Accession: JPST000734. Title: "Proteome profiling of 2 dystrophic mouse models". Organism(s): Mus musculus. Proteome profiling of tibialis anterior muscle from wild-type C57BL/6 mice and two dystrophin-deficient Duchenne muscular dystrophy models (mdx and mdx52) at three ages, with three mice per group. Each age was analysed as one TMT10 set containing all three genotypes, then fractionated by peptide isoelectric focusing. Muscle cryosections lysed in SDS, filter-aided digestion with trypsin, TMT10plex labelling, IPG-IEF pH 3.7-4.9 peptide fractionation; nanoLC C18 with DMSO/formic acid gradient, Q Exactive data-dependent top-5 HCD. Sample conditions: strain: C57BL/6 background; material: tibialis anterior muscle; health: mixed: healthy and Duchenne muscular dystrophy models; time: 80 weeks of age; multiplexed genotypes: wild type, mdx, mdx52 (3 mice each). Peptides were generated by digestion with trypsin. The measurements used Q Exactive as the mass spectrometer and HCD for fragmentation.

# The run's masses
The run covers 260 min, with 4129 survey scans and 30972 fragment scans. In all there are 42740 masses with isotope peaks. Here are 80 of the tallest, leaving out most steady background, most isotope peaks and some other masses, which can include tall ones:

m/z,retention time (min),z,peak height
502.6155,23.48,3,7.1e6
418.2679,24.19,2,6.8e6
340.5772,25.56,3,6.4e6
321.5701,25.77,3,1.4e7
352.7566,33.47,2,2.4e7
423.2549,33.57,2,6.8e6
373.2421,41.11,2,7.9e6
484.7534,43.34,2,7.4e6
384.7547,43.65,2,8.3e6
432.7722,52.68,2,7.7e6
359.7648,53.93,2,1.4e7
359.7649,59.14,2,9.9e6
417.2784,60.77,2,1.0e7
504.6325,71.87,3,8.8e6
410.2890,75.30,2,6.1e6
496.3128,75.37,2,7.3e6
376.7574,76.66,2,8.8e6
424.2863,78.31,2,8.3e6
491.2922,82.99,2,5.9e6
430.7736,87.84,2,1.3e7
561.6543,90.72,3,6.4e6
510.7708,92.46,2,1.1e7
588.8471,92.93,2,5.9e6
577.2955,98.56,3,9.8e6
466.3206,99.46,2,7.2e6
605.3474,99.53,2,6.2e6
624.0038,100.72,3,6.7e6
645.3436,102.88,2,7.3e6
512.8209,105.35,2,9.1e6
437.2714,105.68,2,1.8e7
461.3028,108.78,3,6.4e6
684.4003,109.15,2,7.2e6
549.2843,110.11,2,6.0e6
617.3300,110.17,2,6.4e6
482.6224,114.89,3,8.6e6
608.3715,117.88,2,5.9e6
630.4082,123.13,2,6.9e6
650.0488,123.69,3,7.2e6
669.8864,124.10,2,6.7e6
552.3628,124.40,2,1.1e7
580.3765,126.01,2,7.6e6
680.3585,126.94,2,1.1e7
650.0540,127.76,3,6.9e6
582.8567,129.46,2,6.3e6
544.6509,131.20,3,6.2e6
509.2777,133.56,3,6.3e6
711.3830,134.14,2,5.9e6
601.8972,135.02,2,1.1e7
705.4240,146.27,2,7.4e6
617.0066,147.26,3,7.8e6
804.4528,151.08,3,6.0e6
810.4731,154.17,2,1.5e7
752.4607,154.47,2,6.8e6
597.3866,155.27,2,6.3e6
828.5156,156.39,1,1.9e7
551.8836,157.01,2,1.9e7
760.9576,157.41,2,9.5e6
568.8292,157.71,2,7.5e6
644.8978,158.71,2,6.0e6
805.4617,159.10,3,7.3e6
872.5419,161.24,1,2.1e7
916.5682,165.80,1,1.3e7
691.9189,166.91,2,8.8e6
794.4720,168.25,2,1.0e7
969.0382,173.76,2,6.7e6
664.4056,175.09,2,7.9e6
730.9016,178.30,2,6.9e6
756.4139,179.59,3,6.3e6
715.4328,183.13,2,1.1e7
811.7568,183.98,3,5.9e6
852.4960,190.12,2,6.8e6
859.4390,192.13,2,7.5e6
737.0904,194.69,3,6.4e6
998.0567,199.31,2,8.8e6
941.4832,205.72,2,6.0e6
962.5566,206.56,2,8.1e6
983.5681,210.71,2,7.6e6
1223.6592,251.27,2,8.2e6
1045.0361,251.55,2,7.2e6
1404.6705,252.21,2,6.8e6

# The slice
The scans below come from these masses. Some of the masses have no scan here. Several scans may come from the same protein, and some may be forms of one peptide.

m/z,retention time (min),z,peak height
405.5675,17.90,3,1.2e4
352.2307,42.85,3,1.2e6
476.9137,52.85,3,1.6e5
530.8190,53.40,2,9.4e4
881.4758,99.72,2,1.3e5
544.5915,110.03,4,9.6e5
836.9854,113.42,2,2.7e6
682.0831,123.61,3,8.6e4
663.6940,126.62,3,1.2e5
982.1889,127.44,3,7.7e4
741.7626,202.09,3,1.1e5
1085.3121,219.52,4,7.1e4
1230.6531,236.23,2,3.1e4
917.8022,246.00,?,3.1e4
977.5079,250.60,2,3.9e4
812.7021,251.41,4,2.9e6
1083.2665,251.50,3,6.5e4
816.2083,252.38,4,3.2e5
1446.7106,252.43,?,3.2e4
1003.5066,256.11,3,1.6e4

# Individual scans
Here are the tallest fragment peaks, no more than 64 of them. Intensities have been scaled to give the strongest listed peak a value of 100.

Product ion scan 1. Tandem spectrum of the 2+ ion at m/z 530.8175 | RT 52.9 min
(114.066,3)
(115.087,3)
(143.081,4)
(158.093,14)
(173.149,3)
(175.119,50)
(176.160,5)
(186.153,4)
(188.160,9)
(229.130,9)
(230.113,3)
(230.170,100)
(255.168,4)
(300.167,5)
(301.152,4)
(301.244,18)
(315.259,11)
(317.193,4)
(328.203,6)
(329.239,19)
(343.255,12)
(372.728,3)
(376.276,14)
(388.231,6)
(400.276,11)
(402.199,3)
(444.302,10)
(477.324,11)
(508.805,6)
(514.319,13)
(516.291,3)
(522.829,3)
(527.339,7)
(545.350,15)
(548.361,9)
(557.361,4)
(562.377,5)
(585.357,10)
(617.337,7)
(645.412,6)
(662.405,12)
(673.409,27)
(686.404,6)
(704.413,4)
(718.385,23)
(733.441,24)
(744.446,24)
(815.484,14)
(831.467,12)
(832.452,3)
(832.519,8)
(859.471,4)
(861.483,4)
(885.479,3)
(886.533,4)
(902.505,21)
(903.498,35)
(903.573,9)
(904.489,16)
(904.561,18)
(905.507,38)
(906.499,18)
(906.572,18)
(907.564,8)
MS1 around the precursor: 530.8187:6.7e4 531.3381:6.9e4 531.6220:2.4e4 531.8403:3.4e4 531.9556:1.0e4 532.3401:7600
Interpretation: (tmt)-LTTQAAAR
Probability correct: 0.99
Protein: Triadin (Trdn, E9Q9K5)
Interpreted peaks: {"175.119": "y1", "317.193": "y3", "388.231": "y4", "516.291": "y5", "617.337": "y6", "718.385": "y7", "343.255": "b1", "444.302": "b2", "545.350": "b3", "673.409": "b4", "744.446": "b5", "815.484": "b6", "158.093": "y1-17", "229.130": "y2-17", "300.167": "y3-17", "527.339": "b3-18", "315.259": "a1", "645.412": "a4", "301.152": "int TQA", "402.199": "int TTQA", "230.170": "cleaved tag"}

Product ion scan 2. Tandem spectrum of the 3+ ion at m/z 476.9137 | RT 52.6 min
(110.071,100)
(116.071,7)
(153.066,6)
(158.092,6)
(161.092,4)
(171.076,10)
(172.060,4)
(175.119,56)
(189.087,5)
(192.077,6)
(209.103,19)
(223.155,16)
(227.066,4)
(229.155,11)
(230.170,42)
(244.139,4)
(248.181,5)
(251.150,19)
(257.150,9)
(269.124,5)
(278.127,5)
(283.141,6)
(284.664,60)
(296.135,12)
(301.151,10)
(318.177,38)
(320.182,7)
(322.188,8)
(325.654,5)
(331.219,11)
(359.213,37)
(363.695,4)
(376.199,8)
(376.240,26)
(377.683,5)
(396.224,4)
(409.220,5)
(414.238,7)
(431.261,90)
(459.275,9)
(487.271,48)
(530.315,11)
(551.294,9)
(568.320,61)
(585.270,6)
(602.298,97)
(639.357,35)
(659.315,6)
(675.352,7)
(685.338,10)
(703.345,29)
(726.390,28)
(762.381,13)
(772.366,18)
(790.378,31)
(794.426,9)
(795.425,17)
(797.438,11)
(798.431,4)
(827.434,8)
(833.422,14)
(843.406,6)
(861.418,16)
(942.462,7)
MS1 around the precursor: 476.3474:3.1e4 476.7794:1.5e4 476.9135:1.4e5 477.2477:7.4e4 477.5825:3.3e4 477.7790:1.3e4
Interpretation: (tmt)-EQDTSAHLE(me)R
Probability correct: 0.90
Protein: Myosin-4 (Myh4, Q5SX39) (or a close relative)
Interpreted peaks: {"175.119": "y1", "318.177": "y2", "431.261": "y3", "568.320": "y4", "284.664": "y4^2+", "639.357": "y5", "320.182": "y5^2+", "726.390": "y6", "363.695": "y6^2+", "827.434": "y7", "942.462": "y8", "359.213": "b1", "487.271": "b2", "602.298": "b3", "703.345": "b4", "790.378": "b5", "861.418": "b6", "158.092": "y1-17", "301.151": "y2-17", "551.294": "y4-17", "585.270": "b3-17", "685.338": "b4-18", "772.366": "b5-18", "843.406": "b6-18", "331.219": "a1", "459.275": "a2", "675.352": "a4", "762.381": "a5", "833.422": "a6", "161.092": "int TS-28", "171.076": "int TS-18", "189.087": "int TS", "209.103": "int AH", "223.155": "int HL-28", "229.155": "int LE(me)-28", "251.150": "int HL", "257.150": "int LE(me)", "278.127": "int SAH-18", "296.135": "int SAH", "322.188": "int AHL", "409.220": "int SAHL", "110.071": "imm(H)", "230.170": "cleaved tag"}

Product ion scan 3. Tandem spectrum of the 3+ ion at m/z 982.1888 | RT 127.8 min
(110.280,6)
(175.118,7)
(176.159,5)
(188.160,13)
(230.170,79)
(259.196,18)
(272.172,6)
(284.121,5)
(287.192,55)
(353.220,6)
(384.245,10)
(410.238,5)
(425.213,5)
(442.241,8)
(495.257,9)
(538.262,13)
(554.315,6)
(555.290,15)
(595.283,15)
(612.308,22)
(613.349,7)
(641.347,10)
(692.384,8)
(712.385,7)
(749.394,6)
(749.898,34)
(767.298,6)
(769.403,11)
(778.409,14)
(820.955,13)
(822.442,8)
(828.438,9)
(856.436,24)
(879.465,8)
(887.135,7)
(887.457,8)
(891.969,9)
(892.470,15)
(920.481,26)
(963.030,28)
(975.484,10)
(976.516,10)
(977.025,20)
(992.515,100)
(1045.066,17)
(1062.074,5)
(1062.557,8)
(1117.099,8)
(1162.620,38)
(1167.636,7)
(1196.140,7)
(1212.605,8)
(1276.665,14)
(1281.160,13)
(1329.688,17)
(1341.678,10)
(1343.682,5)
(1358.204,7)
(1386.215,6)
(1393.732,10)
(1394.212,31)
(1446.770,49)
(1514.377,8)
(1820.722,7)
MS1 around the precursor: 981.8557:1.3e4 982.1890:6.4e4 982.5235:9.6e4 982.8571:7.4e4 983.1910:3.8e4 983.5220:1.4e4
Interpretation: (tmt)-GPP(ox)GSAGSP(ox)GK(tmt)DGLNGLP(ox)GPIGP(ox)P(ox)GPR
Probability correct: 0.75
Protein: Collagen alpha-1(I) chain (Col1a1, P11087), if the peptide is right
Interpreted peaks: {"175.118": "y1", "272.172": "y2", "442.241": "y4", "555.290": "y5", "612.308": "y6", "822.442": "y8", "879.465": "y9", "992.515": "y10", "1162.620": "y12", "1276.665": "y13", "1446.770": "y15", "1045.066": "y19^2+", "1117.099": "y21^2+", "1281.160": "y25^2+", "1329.688": "y26^2+", "287.192": "b1", "384.245": "b2", "554.315": "b4", "641.347": "b5", "712.385": "b6", "769.403": "b7", "856.436": "b8", "692.384": "b11^2+", "749.898": "b12^2+", "778.409": "b13^2+", "891.969": "b15^2+", "920.481": "b16^2+", "977.025": "b17^2+", "425.213": "y4-17", "538.262": "y5-17", "595.283": "y6-17", "975.484": "y10-17", "259.196": "a1", "613.349": "a5", "828.438": "a8", "976.516": "p-17^3+", "284.121": "int GP(ox)P(ox)", "230.170": "cleaved tag", "892.470": "b15^2+ 13C"}

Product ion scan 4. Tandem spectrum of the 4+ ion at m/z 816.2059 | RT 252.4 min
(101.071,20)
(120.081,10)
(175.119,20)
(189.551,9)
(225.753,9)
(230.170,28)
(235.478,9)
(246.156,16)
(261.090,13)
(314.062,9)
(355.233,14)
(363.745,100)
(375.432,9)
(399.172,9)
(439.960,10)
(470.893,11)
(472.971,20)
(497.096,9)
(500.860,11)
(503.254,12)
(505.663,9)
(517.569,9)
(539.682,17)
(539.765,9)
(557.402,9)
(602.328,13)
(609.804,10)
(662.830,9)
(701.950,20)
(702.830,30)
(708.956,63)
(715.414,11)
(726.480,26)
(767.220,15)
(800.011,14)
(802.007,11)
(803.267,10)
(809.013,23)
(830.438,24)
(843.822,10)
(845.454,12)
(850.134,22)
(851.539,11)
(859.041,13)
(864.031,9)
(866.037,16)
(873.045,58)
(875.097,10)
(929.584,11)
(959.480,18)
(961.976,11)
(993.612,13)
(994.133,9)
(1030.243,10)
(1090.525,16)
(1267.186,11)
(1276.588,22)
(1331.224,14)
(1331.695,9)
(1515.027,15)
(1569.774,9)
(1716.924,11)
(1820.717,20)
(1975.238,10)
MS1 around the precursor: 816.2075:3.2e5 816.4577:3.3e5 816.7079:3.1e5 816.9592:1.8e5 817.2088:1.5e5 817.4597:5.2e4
Interpretation: no reliable match

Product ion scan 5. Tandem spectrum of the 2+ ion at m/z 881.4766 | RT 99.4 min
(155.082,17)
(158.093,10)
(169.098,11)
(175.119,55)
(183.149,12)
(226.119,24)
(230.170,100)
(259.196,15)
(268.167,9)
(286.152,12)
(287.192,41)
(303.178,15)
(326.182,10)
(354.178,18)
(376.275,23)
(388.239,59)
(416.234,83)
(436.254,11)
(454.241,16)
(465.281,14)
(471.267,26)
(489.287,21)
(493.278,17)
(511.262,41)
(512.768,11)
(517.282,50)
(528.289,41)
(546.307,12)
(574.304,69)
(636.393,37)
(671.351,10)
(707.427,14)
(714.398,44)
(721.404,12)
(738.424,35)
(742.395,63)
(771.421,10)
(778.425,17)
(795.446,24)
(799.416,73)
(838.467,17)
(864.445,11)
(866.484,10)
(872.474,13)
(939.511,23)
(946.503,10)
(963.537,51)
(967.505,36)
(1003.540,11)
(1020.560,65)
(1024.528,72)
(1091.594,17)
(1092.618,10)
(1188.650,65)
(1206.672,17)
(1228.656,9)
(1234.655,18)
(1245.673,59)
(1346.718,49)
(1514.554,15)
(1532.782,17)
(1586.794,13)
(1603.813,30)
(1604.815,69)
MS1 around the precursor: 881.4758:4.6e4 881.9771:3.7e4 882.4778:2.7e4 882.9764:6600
Interpretation: (tmt)-GETGPAGPAGPIGPAGAR
Probability correct: 0.99
Protein: Collagen alpha-1(I) chain (Col1a1, P11087)
Interpreted peaks: {"175.119": "y1", "303.178": "y3", "471.267": "y5", "528.289": "y6", "738.424": "y8", "795.446": "y9", "866.484": "y10", "963.537": "y11", "1020.560": "y12", "1091.594": "y13", "546.307": "y13^2+", "1188.650": "y14", "1245.673": "y15", "1346.718": "y16", "287.192": "b1", "416.234": "b2", "517.282": "b3", "574.304": "b4", "671.351": "b5", "742.395": "b6", "799.416": "b7", "967.505": "b9", "1024.528": "b10", "1234.655": "b12", "158.093": "y1-17", "286.152": "y3-17", "454.241": "y5-17", "511.262": "y6-17", "721.404": "y8-17", "778.425": "y9-17", "946.503": "y11-17", "1003.540": "y12-17", "259.196": "a1", "388.239": "a2", "489.287": "a3", "714.398": "a6", "771.421": "a7", "939.511": "a9", "1206.672": "a12", "872.474": "p-18^2+", "155.082": "int GP", "169.098": "int PA", "226.119": "int GPA", "268.167": "int GPI", "436.254": "int PAGPI", "493.278": "int PAGPIG", "230.170": "cleaved tag"}

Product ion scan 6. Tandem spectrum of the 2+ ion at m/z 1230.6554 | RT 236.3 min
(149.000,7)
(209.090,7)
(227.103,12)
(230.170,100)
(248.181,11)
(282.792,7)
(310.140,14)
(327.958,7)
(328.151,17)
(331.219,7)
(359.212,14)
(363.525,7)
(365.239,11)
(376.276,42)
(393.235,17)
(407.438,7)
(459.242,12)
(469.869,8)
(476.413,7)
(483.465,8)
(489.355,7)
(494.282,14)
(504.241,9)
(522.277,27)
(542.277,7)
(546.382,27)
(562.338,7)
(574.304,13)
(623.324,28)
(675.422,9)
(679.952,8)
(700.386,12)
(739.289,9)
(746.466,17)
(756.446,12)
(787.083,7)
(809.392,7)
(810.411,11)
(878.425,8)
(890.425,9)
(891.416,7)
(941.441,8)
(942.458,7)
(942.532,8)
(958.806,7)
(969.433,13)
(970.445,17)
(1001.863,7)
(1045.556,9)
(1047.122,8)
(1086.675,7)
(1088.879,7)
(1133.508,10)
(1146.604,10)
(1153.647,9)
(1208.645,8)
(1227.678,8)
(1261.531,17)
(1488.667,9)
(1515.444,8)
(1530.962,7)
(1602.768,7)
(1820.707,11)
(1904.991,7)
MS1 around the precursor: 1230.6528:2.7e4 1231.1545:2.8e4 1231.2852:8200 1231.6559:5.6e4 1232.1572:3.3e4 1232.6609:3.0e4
Interpretation: (tmt)-YETWC(cam)YELNLIAEGLK(tmt)
Probability correct: 0.90
Protein: AMP deaminase 1 (Ampd1, Q3V1D3)
Interpreted peaks: {"376.276": "y1", "489.355": "y2", "546.382": "y3", "675.422": "y4", "746.466": "y5", "1086.675": "y8", "393.235": "b1", "522.277": "b2", "623.324": "b3", "809.392": "b4", "969.433": "b5", "1261.531": "b7", "1488.667": "b9", "365.239": "a1", "494.282": "a2", "941.441": "a5", "230.170": "cleaved tag", "942.458": "a5 13C"}

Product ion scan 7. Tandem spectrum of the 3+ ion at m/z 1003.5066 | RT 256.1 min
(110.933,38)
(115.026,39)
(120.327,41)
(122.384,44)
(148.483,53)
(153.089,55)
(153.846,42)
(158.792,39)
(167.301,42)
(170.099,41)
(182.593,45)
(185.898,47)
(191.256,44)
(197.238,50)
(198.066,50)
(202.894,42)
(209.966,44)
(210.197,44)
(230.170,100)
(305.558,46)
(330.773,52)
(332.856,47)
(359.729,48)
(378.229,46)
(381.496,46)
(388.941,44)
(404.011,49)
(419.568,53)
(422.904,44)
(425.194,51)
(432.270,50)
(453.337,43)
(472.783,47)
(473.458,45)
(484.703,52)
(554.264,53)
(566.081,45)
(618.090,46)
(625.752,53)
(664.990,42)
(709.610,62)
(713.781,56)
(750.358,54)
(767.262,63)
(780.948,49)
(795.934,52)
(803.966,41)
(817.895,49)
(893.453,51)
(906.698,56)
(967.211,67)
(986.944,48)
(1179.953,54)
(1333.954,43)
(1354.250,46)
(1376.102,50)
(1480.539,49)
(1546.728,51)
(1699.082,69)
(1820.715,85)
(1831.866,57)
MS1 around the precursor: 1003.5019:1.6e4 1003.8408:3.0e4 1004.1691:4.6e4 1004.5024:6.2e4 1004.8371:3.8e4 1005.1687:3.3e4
Interpretation: none found

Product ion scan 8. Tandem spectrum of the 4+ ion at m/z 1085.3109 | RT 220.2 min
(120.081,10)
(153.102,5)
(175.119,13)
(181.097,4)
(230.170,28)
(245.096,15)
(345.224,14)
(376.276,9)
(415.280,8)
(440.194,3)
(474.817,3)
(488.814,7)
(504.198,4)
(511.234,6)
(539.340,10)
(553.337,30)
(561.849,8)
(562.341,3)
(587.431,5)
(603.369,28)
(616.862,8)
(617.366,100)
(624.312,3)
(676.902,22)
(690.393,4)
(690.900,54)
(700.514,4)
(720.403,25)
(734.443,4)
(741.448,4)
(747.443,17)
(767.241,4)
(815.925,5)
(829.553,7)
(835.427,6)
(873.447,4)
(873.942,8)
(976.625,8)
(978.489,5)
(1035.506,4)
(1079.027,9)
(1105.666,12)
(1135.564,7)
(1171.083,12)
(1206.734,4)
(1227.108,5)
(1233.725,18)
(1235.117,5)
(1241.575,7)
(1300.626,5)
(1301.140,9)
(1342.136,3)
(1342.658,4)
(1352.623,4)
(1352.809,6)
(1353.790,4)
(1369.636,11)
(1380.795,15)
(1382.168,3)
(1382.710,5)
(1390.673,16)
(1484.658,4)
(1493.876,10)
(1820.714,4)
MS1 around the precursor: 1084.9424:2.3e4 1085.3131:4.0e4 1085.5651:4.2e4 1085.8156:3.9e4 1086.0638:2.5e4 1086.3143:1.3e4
Interpretation: (tmt)-K(tmt)IEFEQFLPM(ox)MQAISNNK(tmt)DQGGYEDFVEGLR at M+1
Probability correct: 0.85
Protein: Myosin light chain 1/3, skeletal muscle isoform (Myl1, P05977)
Interpreted peaks: {"175.119": "y1", "345.224": "y3", "720.403": "y6", "835.427": "y7", "1241.575": "y11", "1369.636": "y12", "1484.658": "y13", "978.489": "y15^2+", "1035.506": "y16^2+", "1079.027": "y17^2+", "1135.564": "y18^2+", "1171.083": "y19^2+", "1235.117": "y20^2+", "1300.626": "y21^2+", "587.431": "b1", "700.514": "b2", "829.553": "b3", "415.280": "b3^2+", "976.625": "b4", "488.814": "b4^2+", "1105.666": "b5", "553.337": "b5^2+", "1233.725": "b6", "617.366": "b6^2+", "1380.795": "b7", "690.900": "b7^2+", "1493.876": "b8", "747.443": "b8^2+", "1352.623": "y12-17", "1352.809": "a7", "245.096": "int PM(ox)", "504.198": "int PM(ox)MQ", "120.081": "imm(F)", "230.170": "cleaved tag", "1301.140": "y21^2+ 13C"}

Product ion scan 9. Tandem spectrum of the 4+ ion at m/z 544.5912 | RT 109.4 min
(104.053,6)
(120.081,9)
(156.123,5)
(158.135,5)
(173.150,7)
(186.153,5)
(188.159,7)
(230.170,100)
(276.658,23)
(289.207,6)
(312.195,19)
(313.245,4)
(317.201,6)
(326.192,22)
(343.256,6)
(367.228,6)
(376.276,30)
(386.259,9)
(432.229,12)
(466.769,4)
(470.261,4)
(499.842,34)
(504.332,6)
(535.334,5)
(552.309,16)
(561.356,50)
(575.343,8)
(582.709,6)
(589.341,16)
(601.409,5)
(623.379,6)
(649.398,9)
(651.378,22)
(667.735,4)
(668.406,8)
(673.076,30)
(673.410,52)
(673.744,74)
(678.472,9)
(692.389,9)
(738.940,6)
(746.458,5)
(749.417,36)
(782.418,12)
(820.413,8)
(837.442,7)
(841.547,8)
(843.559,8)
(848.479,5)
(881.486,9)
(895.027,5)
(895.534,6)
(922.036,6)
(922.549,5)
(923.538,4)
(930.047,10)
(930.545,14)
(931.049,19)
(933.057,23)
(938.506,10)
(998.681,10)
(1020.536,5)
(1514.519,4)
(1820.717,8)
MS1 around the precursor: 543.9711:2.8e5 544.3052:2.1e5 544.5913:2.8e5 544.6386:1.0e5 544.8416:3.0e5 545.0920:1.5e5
Interpretation: (tmt)-SNNFQK(tmt)PK(tmt)PAK(tmt)
Probability correct: 0.35
Close rivals: (tmt)-RNPSSLHRLIPWLK(tmt) - 0.25
Interpreted peaks (top candidate): {"376.276": "y1", "998.681": "y5", "499.842": "y5^2+", "678.472": "y6^2+", "317.201": "b1", "820.413": "b5", "589.341": "b6^2+", "289.207": "a1", "120.081": "imm(F)", "230.170": "cleaved tag"}

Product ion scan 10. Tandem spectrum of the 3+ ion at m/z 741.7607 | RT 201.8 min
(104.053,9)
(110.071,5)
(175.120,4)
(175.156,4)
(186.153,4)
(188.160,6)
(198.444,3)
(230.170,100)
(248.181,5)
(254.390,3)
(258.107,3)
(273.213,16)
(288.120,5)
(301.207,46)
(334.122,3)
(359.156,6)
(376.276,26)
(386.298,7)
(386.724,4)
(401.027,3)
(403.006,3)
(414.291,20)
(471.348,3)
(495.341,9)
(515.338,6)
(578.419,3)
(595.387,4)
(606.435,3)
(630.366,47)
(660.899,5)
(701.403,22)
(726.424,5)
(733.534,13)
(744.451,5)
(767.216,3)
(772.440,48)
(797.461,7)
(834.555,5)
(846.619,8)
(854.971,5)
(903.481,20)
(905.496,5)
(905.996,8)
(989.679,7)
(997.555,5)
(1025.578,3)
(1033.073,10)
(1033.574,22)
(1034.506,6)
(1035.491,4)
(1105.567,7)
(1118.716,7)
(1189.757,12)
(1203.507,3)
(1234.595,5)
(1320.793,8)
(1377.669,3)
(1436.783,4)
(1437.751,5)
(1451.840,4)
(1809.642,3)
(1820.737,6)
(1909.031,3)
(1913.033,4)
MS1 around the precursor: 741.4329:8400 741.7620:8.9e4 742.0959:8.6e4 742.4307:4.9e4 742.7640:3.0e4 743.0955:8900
Interpretation: (tmt)-AITDAAMMAEE(me)LK(tmt)K(tmt)
Probability correct: 0.90
Protein: Myosin-4 (Myh4, Q5SX39) (or a close relative)
Interpreted peaks: {"376.276": "y1", "733.534": "y2", "846.619": "y3", "989.679": "y4", "495.341": "y4^2+", "1118.716": "y5", "1189.757": "y6", "595.387": "y6^2+", "1320.793": "y7", "660.899": "y7^2+", "1451.840": "y8", "726.424": "y8^2+", "797.461": "y10^2+", "854.971": "y11^2+", "905.496": "y12^2+", "301.207": "b1", "414.291": "b2", "515.338": "b3", "630.366": "b4", "701.403": "b5", "772.440": "b6", "903.481": "b7", "1105.567": "b9", "1234.595": "b10", "1377.669": "b11", "273.213": "a1", "386.298": "a2", "744.451": "a6", "258.107": "int DAA", "288.120": "int TDA", "334.122": "int AMM", "359.156": "int TDAA", "471.348": "int LK(tmt)", "104.053": "imm(M)", "230.170": "cleaved tag", "905.996": "y12^2+ 13C"}

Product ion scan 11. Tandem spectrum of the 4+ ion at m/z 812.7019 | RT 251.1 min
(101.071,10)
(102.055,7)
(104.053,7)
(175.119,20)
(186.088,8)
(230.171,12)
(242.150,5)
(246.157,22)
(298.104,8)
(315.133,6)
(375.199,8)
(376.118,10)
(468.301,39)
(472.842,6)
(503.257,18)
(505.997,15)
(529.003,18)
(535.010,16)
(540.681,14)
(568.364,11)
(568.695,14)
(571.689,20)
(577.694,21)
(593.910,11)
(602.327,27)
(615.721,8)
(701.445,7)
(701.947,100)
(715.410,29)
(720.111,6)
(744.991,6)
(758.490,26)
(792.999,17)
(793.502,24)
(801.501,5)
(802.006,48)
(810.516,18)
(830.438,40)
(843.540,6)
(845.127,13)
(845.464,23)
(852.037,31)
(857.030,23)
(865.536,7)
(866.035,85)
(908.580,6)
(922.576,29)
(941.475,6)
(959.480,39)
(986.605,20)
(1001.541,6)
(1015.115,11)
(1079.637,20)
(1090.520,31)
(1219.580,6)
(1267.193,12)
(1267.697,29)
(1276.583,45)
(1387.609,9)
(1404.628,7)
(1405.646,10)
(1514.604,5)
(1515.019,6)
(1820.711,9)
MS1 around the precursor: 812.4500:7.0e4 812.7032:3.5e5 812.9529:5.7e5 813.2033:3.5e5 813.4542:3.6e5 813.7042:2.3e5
Interpretation: (tmt)-K(tmt)K(tmt)LETDISQIQGEMEDIVQEAR
Probability correct: 0.99
Protein: Myosin-4 (Myh4, Q5SX39) (or a close relative)
Interpreted peaks: {"175.119": "y1", "246.157": "y2", "375.199": "y3", "503.257": "y4", "602.327": "y5", "715.410": "y6", "830.438": "y7", "959.480": "y8", "1090.520": "y9", "1276.583": "y11", "472.842": "b2^2+", "593.910": "b4^2+", "701.947": "b6^2+", "468.301": "b6^3+", "758.490": "b7^2+", "505.997": "b7^3+", "802.006": "b8^2+", "535.010": "b8^3+", "866.035": "b9^2+", "577.694": "b9^3+", "922.576": "b10^2+", "986.605": "b11^2+", "1015.115": "b12^2+", "1079.637": "b13^2+", "1267.193": "b16^2+", "845.127": "b16^3+", "1001.541": "b20^3+", "941.475": "y8-18", "1387.609": "y12-17", "792.999": "b8-18^2+", "857.030": "b9-18^2+", "186.088": "int QG", "242.150": "int QI", "315.133": "int QGE", "376.118": "int MED", "701.445": "int K(tmt)LET", "101.071": "imm(Q)", "102.055": "imm(E)", "104.053": "imm(M)", "230.171": "cleaved tag", "793.502": "b8-18^2+ 13C", "845.464": "b16^3+ 13C", "1267.697": "b16^2+ 13C"}

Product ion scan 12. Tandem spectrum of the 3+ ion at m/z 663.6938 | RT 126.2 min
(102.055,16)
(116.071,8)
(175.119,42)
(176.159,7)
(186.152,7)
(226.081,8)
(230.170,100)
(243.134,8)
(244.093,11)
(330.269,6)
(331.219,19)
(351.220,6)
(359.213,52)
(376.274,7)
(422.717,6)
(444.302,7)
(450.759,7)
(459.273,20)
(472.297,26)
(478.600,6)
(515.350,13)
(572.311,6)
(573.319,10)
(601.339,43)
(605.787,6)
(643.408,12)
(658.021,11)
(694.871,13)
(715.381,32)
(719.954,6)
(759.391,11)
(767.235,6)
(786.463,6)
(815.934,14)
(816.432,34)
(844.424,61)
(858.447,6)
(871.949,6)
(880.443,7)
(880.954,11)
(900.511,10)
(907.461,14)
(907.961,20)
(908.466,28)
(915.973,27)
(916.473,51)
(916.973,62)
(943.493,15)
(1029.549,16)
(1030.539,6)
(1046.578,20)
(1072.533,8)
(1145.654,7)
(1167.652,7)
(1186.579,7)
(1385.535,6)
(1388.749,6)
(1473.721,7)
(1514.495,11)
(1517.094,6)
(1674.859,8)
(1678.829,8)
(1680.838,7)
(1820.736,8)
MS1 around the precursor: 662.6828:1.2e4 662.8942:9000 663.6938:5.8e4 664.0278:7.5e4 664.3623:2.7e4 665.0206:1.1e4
Interpretation: unidentified

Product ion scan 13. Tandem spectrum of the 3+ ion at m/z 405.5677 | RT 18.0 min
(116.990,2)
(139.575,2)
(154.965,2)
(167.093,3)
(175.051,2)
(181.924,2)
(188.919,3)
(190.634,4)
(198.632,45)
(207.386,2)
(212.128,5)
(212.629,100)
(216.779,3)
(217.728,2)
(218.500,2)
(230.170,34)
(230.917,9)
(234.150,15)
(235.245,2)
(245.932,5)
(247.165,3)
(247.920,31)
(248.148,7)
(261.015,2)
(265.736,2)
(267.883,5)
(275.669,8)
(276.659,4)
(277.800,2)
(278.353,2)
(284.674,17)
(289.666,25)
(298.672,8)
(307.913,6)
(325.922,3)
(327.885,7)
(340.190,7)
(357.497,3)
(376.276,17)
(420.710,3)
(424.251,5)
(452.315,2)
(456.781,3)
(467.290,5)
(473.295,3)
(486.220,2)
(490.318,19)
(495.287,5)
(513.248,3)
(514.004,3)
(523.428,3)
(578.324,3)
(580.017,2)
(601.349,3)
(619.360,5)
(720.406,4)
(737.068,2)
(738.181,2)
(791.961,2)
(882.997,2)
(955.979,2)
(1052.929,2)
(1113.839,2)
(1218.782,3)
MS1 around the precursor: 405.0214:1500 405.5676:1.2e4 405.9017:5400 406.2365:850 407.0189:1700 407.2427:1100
Interpretation: (ac)-LPLTEENK(tmt)
Probability correct: 0.90
Protein: tRNA pseudouridine synthase Pus10 (Pus10, Q9D3U0)
Interpreted peaks: {"376.276": "y1", "490.318": "y2", "619.360": "y3", "467.290": "b4", "473.295": "y2-17", "601.349": "y3-18", "578.324": "b5-18", "230.170": "cleaved tag"}

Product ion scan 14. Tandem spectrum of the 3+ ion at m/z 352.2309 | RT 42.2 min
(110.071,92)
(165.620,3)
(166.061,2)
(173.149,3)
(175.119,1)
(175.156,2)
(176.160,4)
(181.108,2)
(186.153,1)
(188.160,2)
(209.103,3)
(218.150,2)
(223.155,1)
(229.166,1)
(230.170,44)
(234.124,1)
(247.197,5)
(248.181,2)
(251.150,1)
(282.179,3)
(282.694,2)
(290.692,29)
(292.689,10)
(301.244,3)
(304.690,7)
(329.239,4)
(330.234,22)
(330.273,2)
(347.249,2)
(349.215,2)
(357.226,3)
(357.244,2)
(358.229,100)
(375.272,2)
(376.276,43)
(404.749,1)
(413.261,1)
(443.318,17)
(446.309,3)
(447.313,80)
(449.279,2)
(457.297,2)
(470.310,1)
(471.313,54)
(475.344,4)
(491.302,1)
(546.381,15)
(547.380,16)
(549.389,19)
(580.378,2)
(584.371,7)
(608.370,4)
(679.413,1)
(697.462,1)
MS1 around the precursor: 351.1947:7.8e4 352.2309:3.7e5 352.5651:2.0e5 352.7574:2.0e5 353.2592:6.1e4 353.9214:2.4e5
Interpretation: (tmt)-AGLRPRR
Probability correct: 0.90
Protein: RCC1-like G exchanging factor-like protein (Rcc1l, Q9CYF5)
Interpreted peaks: {"175.119": "y1", "584.371": "y4", "292.689": "y4^2+", "697.462": "y5", "358.229": "b2", "471.313": "b3", "330.234": "a2", "443.318": "a3", "230.170": "cleaved tag"}

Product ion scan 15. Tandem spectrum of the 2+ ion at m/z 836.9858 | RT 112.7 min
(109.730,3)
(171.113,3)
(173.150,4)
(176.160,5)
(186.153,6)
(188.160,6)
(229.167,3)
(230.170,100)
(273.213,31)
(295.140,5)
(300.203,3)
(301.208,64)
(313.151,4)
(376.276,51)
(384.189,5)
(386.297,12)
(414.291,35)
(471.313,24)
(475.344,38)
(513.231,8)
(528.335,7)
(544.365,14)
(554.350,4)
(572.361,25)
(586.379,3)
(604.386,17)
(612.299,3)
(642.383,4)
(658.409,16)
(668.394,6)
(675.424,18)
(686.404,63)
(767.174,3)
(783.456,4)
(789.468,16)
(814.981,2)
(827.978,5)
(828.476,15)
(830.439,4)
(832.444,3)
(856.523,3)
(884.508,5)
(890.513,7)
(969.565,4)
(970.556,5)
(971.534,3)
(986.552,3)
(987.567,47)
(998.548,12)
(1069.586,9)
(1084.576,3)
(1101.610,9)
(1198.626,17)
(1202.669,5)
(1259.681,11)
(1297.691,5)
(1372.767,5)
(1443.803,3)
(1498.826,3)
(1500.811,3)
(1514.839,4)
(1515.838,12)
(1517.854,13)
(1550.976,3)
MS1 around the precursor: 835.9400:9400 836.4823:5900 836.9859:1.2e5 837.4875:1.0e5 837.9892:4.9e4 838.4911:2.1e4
Interpretation: (tmt)-ALGTNPTNAEVK(tmt)
Probability correct: 0.99
Protein: Myosin light chain 1/3, skeletal muscle isoform (Myl1, P05977)
Interpreted peaks: {"376.276": "y1", "475.344": "y2", "604.386": "y3", "675.424": "y4", "789.468": "y5", "890.513": "y6", "987.567": "y7", "1101.610": "y8", "1202.669": "y9", "1259.681": "y10", "1372.767": "y11", "301.208": "b1", "414.291": "b2", "471.313": "b3", "572.361": "b4", "686.404": "b5", "783.456": "b6", "884.508": "b7", "998.548": "b8", "1069.586": "b9", "1198.626": "b10", "1297.691": "b11", "586.379": "y3-18", "969.565": "y7-18", "1084.576": "y8-17", "554.350": "b4-18", "668.394": "b5-18", "273.213": "a1", "386.297": "a2", "544.365": "a4", "658.409": "a5", "970.556": "a8", "827.978": "p-18^2+", "828.476": "p-17^2+", "171.113": "int LG", "295.140": "int TNP-18", "313.151": "int TNP", "384.189": "int PTNA", "513.231": "int PTNAE", "612.299": "int PTNAEV", "230.170": "cleaved tag"}

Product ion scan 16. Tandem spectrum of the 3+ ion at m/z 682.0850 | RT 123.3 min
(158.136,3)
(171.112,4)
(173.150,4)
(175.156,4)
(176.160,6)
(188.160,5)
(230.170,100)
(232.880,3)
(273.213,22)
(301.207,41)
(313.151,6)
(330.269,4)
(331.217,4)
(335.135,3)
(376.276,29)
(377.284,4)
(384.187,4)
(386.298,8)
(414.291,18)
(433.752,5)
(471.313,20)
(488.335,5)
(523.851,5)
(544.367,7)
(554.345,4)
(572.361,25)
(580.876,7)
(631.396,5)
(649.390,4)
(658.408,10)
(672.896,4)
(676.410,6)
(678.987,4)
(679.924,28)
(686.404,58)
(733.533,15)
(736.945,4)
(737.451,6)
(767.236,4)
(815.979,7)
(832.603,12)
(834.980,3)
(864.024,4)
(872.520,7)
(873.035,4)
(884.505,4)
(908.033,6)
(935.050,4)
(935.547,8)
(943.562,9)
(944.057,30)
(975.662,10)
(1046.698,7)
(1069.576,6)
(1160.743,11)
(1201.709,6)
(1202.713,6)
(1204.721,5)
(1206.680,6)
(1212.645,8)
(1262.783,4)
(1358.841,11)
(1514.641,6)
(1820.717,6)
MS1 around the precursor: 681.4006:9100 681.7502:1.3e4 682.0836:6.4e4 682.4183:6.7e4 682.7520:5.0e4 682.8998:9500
Against scan 15, the neutral mass is about 371.28 Da heavier. Recurring here: that scan's b1, b2, b3, b4, b5, b7, b9 and y1. Moved by the same mass: scan 15's y3 to 975.662 (y4 here), y4 to 1046.698 (y5 here), y5 to 1160.743 (y6 here), y7 to 1358.841 (y8 here).
Interpretation: (tmt)-ALGTNPTNAE(me)VK(tmt)K(tmt)
Probability correct: 0.90
Protein: Myosin light chain 1/3, skeletal muscle isoform (Myl1, P05977)
Interpreted peaks: {"376.276": "y1", "733.533": "y2", "832.603": "y3", "975.662": "y4", "488.335": "y4^2+", "1046.698": "y5", "523.851": "y5^2+", "1160.743": "y6", "580.876": "y6^2+", "631.396": "y7^2+", "1358.841": "y8", "679.924": "y8^2+", "736.945": "y9^2+", "815.979": "y11^2+", "872.520": "y12^2+", "301.207": "b1", "414.291": "b2", "471.313": "b3", "572.361": "b4", "686.404": "b5", "884.505": "b7", "1069.576": "b9", "1212.645": "b10", "834.980": "b12^2+", "554.345": "b4-18", "273.213": "a1", "386.298": "a2", "544.367": "a4", "658.408": "a5", "676.410": "p-17^3+", "171.112": "int LG", "313.151": "int TNP", "384.187": "int PTNA", "230.170": "cleaved tag", "377.284": "y1 13C", "737.451": "y9^2+ 13C", "873.035": "y12^2+ 13C"}

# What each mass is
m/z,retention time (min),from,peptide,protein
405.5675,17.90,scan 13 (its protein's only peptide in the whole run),(ac)-LPLTEENK(tmt),Pus10 (rests on one peptide)
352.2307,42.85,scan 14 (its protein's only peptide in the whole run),(tmt)-AGLRPRR,Rcc1l (rests on one peptide)
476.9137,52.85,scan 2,(tmt)-EQDTSAHLE(me)R,Myh4 (or a close relative)
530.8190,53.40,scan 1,(tmt)-LTTQAAAR,Trdn
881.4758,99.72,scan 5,(tmt)-GETGPAGPAGPIGPAGAR,Col1a1
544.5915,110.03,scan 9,(tmt)-SNNFQK(tmt)PK(tmt)PAK(tmt) (only a guess),-
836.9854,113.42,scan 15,(tmt)-ALGTNPTNAEVK(tmt),Myl1
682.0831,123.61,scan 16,(tmt)-ALGTNPTNAE(me)VK(tmt)K(tmt),Myl1
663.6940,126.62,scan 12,not assigned,-
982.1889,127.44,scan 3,(tmt)-GPP(ox)GSAGSP(ox)GK(tmt)DGLNGLP(ox)GPIGP(ox)P(ox)GPR (uncertain),"Col1a1, if the peptide is right"
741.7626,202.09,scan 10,(tmt)-AITDAAMMAEE(me)LK(tmt)K(tmt),Myh4 (or a close relative)
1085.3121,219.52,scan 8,(tmt)-K(tmt)IEFEQFLPM(ox)MQAISNNK(tmt)DQGGYEDFVEGLR at M+1,Myl1
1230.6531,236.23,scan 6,(tmt)-YETWC(cam)YELNLIAEGLK(tmt),Ampd1
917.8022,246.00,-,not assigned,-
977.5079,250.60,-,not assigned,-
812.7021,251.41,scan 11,(tmt)-K(tmt)K(tmt)LETDISQIQGEMEDIVQEAR,Myh4 (or a close relative)
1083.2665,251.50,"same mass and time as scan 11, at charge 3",(tmt)-K(tmt)K(tmt)LETDISQIQGEMEDIVQEAR,Myh4 (or a close relative)
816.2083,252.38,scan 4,not assigned,-
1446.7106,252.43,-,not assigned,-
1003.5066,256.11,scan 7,not assigned,-

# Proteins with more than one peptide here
- Scans 2, 10 and 11: 3 peptides of Myosin-4 (Myh4, Q5SX39). These scans cover residues 1732-1753 and 1762-1785 of its 1939 residues. Each could also come from a close relative.
- Scans 8, 15 and 16: 3 peptides of Myosin light chain 1/3, skeletal muscle isoform (Myl1, P05977). These scans cover residues 75-87 and 101-131 of its 188 residues.